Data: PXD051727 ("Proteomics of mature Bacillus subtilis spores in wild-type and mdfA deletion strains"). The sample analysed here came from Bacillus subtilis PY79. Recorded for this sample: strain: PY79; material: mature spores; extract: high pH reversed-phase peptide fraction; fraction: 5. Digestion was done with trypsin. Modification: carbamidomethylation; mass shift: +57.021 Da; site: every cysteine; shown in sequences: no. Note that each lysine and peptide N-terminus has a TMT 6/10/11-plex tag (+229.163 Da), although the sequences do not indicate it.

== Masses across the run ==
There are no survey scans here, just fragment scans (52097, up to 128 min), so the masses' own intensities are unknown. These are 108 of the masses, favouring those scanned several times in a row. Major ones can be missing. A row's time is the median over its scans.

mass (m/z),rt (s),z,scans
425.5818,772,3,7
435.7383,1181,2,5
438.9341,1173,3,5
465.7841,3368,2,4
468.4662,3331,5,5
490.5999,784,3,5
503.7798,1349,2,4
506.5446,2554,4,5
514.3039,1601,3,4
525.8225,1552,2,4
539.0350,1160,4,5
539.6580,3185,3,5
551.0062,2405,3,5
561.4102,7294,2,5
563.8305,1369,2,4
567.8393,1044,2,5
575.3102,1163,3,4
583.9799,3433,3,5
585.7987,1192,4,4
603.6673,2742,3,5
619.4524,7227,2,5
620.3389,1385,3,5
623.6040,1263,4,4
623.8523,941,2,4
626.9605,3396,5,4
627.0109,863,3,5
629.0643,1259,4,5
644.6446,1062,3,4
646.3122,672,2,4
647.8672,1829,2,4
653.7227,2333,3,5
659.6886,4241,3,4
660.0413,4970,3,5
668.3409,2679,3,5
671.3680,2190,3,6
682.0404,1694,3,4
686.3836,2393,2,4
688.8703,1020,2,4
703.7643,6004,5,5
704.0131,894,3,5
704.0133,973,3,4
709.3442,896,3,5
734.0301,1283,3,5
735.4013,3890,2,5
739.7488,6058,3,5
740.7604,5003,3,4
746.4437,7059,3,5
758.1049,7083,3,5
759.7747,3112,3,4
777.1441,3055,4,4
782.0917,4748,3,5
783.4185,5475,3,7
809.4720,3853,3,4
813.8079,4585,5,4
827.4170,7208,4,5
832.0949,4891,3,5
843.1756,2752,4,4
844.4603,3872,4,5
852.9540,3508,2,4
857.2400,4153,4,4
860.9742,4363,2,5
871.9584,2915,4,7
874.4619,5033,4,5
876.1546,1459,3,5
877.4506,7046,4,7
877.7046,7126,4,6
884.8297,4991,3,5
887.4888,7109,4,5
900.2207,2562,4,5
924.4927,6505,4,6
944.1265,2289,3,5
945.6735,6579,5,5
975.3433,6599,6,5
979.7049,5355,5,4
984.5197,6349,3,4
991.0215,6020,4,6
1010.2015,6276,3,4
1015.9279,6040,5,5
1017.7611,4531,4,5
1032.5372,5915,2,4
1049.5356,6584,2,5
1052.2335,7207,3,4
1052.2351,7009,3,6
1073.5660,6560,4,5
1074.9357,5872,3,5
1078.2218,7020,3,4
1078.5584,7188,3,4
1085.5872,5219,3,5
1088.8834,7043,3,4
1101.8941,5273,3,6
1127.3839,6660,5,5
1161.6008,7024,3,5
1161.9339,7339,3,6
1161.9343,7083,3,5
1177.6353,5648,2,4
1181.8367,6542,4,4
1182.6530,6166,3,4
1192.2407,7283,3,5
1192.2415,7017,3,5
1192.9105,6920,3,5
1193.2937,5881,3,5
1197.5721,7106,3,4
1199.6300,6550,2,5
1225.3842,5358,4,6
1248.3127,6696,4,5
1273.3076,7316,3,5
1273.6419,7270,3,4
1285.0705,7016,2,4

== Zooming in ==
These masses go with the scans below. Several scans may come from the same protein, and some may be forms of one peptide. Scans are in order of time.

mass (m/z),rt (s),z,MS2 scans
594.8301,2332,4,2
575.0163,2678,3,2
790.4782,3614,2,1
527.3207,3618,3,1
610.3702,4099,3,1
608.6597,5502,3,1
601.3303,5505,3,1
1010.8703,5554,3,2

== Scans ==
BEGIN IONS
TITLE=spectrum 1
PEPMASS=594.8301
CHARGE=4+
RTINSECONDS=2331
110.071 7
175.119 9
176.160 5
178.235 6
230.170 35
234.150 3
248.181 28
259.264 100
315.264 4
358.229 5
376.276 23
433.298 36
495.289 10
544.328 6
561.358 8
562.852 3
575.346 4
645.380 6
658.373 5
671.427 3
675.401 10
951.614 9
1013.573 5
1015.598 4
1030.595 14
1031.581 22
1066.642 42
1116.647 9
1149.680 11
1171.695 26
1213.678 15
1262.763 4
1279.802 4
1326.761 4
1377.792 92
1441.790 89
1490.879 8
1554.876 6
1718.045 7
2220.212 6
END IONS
Peak labels: y(1) +K = 376.276 | y(2) +G = 433.298 | y(3) +Q = 561.358 | y(4) +N = 675.401 | b(1) +Q = 358.229 | b(2) +H = 495.289 | b(4) +VK = 951.614 | b(5) +D = 1066.642 | b(6) +M(+15.99) = 1213.678 | b(7) +L = 1326.761 | b(8) +D = 1441.790 | b(9) +I = 1554.876 | y(3)-17 = 544.328 | y(4)-17 = 658.373 | b(6)-64 = 1149.680 | b(7)-64 = 1262.763 | b(8)-64 = 1377.792 | b(9)-64 = 1490.879 | Imm-H = 110.071 | whole tag = 230.170
Proposed peptide: QHVKDM(+15.99)LDIM(+15.99)NQGK
Confidence: firm

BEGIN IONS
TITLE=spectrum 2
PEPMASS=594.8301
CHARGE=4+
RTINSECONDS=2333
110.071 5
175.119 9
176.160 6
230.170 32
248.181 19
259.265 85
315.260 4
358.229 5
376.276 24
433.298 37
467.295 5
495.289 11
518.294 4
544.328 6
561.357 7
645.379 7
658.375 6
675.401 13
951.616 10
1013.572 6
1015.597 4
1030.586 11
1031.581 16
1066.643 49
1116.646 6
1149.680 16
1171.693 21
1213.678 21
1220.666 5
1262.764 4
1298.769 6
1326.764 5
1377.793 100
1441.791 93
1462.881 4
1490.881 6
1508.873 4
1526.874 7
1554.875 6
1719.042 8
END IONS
The same precursor as scan 1 and at about the same time. Recurring here: that scan's b(6), b(7), b(8), b(9), y(1), y(2), y(3) and y(4).
Peak labels: y(1) +K = 376.276 | y(2) +G = 433.298 | y(3) +Q = 561.357 | y(4) +N = 675.401 | b(1) +Q = 358.229 | b(2) +H = 495.289 | b(4) +VK = 951.616 | b(5) +D = 1066.643 | b(6) +M(+15.99) = 1213.678 | b(7) +L = 1326.764 | b(8) +D = 1441.791 | b(9) +I = 1554.875 | y(3)-17 = 544.328 | y(4)-17 = 658.375 | b(6)-64 = 1149.680 | b(7)-64 = 1262.764 | b(8)-64 = 1377.793 | b(9)-64 = 1490.881 | a(2) = 467.295 | a(7) = 1298.769 | a(9) = 1526.874 | Imm-H = 110.071 | whole tag = 230.170
Proposed peptide: QHVKDM(+15.99)LDIM(+15.99)NQGK
Confidence: firm

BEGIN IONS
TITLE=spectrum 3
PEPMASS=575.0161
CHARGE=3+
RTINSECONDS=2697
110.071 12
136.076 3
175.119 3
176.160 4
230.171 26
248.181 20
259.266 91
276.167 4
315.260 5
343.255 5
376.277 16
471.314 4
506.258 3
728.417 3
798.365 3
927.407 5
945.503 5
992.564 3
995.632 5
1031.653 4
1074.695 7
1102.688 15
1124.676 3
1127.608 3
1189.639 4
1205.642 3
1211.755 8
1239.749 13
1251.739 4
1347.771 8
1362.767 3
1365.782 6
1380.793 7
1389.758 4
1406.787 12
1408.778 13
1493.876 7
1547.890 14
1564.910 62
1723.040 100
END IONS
Peak labels: y(1) +K = 376.277 | y(4) +FKD = 995.632 | y(5) +E = 1124.676 | y(7) +QQ = 1380.793 | b(1) +L = 343.255 | b(2) +Q = 471.314 | b(4) +QE = 728.417 | b(7) +FKD = 1347.771 | a(1) = 315.260 | prec = 1723.040 | whole tag = 230.171
Proposed peptide: LQQEFKDK
Confidence: good

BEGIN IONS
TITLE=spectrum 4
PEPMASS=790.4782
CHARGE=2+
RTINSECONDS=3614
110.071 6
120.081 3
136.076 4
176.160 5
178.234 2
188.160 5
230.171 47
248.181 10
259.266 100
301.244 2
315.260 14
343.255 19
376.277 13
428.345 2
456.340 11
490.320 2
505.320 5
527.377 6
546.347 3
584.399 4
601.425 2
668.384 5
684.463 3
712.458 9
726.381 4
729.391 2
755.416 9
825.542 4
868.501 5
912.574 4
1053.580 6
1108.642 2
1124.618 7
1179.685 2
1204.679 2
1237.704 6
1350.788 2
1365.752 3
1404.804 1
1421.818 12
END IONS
Peak labels: y(1) +K = 376.277 | y(2) +E = 505.320 | y(3) +Y = 668.384 | y(4) +S = 755.416 | y(5) +L = 868.501 | y(7) +GQ = 1053.580 | y(8) +A = 1124.618 | y(9) +I = 1237.704 | b(1) +I = 343.255 | b(2) +I = 456.340 | b(3) +A = 527.377 | b(4) +G = 584.399 | b(5) +Q = 712.458 | b(6) +L = 825.542 | b(7) +S = 912.574 | b(9) +YE = 1204.679 | a(1) = 315.260 | a(2) = 428.345 | a(5) = 684.463 | Imm-Y = 136.076 | whole tag = 230.171
Proposed peptide: IIAGQLSYEK
Confidence: firm

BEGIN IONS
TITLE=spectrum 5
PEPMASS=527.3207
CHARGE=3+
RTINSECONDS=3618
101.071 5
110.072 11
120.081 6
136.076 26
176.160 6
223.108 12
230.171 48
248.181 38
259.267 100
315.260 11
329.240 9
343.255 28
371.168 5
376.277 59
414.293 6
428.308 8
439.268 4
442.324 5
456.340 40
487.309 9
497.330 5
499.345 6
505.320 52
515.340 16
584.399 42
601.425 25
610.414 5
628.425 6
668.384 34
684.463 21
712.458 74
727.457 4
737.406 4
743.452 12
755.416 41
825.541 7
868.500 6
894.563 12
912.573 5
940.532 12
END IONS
Same neutral mass as scan 4, at another charge and at about the same time. The peaks in common include that scan's b(5), b(6), b(7), y(1), y(2), y(3), y(4) and y(5).
Peak labels: y(1) +K = 376.277 | y(2) +E = 505.320 | y(3) +Y = 668.384 | y(4) +S = 755.416 | y(5) +L = 868.500 | b(1) +I = 343.255 | b(2) +I = 456.340 | b(4) +AG = 584.399 | b(5) +Q = 712.458 | b(6) +L = 825.541 | b(7) +S = 912.573 | y(2)-18 = 487.309 | y(4)-18 = 737.406 | b(7)-18 = 894.563 | a(1) = 315.260 | a(5) = 684.463 | Imm-Q = 101.071 | Imm-Y = 136.076 | whole tag = 230.171
Proposed peptide: IIAGQLSYEK
Confidence: firm

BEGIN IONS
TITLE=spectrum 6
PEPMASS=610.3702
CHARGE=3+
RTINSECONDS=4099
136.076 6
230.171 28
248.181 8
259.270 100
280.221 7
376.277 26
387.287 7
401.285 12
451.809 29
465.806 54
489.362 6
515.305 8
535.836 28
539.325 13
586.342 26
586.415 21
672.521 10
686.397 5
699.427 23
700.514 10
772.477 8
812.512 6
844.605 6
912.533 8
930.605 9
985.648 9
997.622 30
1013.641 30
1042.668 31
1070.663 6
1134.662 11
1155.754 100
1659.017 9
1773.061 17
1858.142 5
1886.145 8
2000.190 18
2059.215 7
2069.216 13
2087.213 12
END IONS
Peak labels: y(1) +K = 376.277 | y(2) +L = 489.362 | y(3) +P = 586.415 | b(3) +DAV = 515.305 | b(4) +A = 586.342 | b(5) +I = 699.427 | b(6) +I = 812.512 | whole tag = 230.171
Proposed peptide: DAVAIIGANSTPLK picked at isotope +1
Confidence: good

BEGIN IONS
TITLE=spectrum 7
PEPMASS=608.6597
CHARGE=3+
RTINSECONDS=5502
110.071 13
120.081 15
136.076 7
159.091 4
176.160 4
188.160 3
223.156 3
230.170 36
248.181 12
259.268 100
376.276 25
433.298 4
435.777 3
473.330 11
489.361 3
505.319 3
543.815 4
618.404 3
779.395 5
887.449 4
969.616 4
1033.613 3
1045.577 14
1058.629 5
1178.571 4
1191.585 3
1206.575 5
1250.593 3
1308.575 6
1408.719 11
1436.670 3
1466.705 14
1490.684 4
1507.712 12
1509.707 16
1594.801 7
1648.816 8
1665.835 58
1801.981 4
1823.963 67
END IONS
Peak labels: y(1) +K = 376.276 | y(2) +E = 505.319 | y(3) +L = 618.404 | y(6) +YLE(+21.98) = 1045.577 | y(9) +SFE = 1408.719 | b(4) = 779.395 | b(7) +YLE(+21.98) = 1206.575 | a(7) = 1178.571 | prec = 1823.963 | Imm-F = 120.081 | Imm-Y = 136.076 | Imm-W = 159.091 | whole tag = 230.170
Proposed peptide: WSFEYLELEK, carrying a sodium ion in place of a proton (+21.982 Da) at an undetermined site
Confidence: good

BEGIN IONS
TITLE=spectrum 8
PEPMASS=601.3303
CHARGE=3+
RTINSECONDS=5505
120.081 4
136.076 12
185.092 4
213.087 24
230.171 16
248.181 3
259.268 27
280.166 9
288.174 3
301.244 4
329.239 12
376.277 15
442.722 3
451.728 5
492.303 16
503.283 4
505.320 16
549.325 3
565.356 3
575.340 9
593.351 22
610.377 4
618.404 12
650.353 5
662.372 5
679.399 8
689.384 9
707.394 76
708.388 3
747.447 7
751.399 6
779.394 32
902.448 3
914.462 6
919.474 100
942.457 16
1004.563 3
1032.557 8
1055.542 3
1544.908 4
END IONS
Compared with scan 7, this peptide measures about 21.99 Da lighter. The peaks in common include scan 7's b(4), y(1), y(2) and y(3).
Peak labels: y(1) +K = 376.277 | y(2) +E = 505.320 | y(3) +L = 618.404 | y(4) +E = 747.447 | b(2) +WS = 503.283 | b(3) +F = 650.353 | b(4) +E = 779.394 | b(5) +Y = 942.457 | b(6) +L = 1055.542 | a(4) = 751.399 | a(5) = 914.462 | Imm-F = 120.081 | Imm-Y = 136.076 | whole tag = 230.171
Proposed peptide: WSFEYLELEK
Confidence: firm

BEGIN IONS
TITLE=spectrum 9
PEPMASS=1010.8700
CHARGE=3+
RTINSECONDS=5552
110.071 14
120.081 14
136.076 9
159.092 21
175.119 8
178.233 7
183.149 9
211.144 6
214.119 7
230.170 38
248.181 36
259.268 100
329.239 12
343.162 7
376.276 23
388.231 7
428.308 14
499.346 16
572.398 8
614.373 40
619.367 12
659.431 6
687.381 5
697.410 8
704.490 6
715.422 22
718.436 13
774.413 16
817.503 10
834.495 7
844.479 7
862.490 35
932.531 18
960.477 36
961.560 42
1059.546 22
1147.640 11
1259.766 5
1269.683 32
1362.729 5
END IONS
Peak labels: y(1) +R = 175.119 | y(3) +VN = 388.231 | y(6) +GLE = 687.381 | y(7) +S = 774.413 | y(9) +GE = 960.477 | y(10) +V = 1059.546 | y(12) +PL = 1269.683 | b(1) +V = 329.239 | b(2) +V = 428.308 | b(3) +A = 499.346 | b(4) +N(+0.98) = 614.373 | b(5) +T = 715.422 | b(6) +F = 862.490 | b(7) +V = 961.560 | b(8) +W = 1147.640 | b(11) +TGG = 1362.729 | b(5)-18 = 697.410 | b(6)-18 = 844.479 | a(6) = 834.495 | internal-PL-28 = 183.149 | internal-PL = 211.144 | internal-VN = 214.119 | internal-EVN = 343.162 | Imm-F = 120.081 | Imm-W = 159.092 | whole tag = 230.170
Proposed peptide: VVAN(+0.98)TFVWTGGVQGNPLVGESGLEVNR picked at isotope +1
Confidence: good

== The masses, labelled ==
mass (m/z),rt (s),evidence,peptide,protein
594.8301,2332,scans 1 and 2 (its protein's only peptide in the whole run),QHVKDM(+15.99)LDIM(+15.99)NQGK,yhfM (rests on one peptide)
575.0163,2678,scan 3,LQQEFKDK,ydiF
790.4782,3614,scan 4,IIAGQLSYEK,ydiF
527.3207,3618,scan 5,IIAGQLSYEK,ydiF
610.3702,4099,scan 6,DAVAIIGANSTPLK picked at isotope +1,yjlD
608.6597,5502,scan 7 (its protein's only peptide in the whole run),WSFEYLELEK with a sodium ion in place of a proton (+21.982 Da) (unlocalised),ydiS (rests on one peptide)
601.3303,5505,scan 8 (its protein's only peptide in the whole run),WSFEYLELEK,ydiS (rests on one peptide)
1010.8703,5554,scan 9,VVAN(+0.98)TFVWTGGVQGNPLVGESGLEVNR picked at isotope +1,yjlD

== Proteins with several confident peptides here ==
- Scans 3, 4 and 5: 2 peptides of Putative ATP-binding protein YdiF (ydiF, O05519). These scans cover residues 48-57 and 126-133 of its 642 residues.
- Scans 6 and 9: 2 peptides of NADH dehydrogenase-like protein YjlD (yjlD, P80861). These scans cover residues 247-273 and 352-365 of its 392 residues.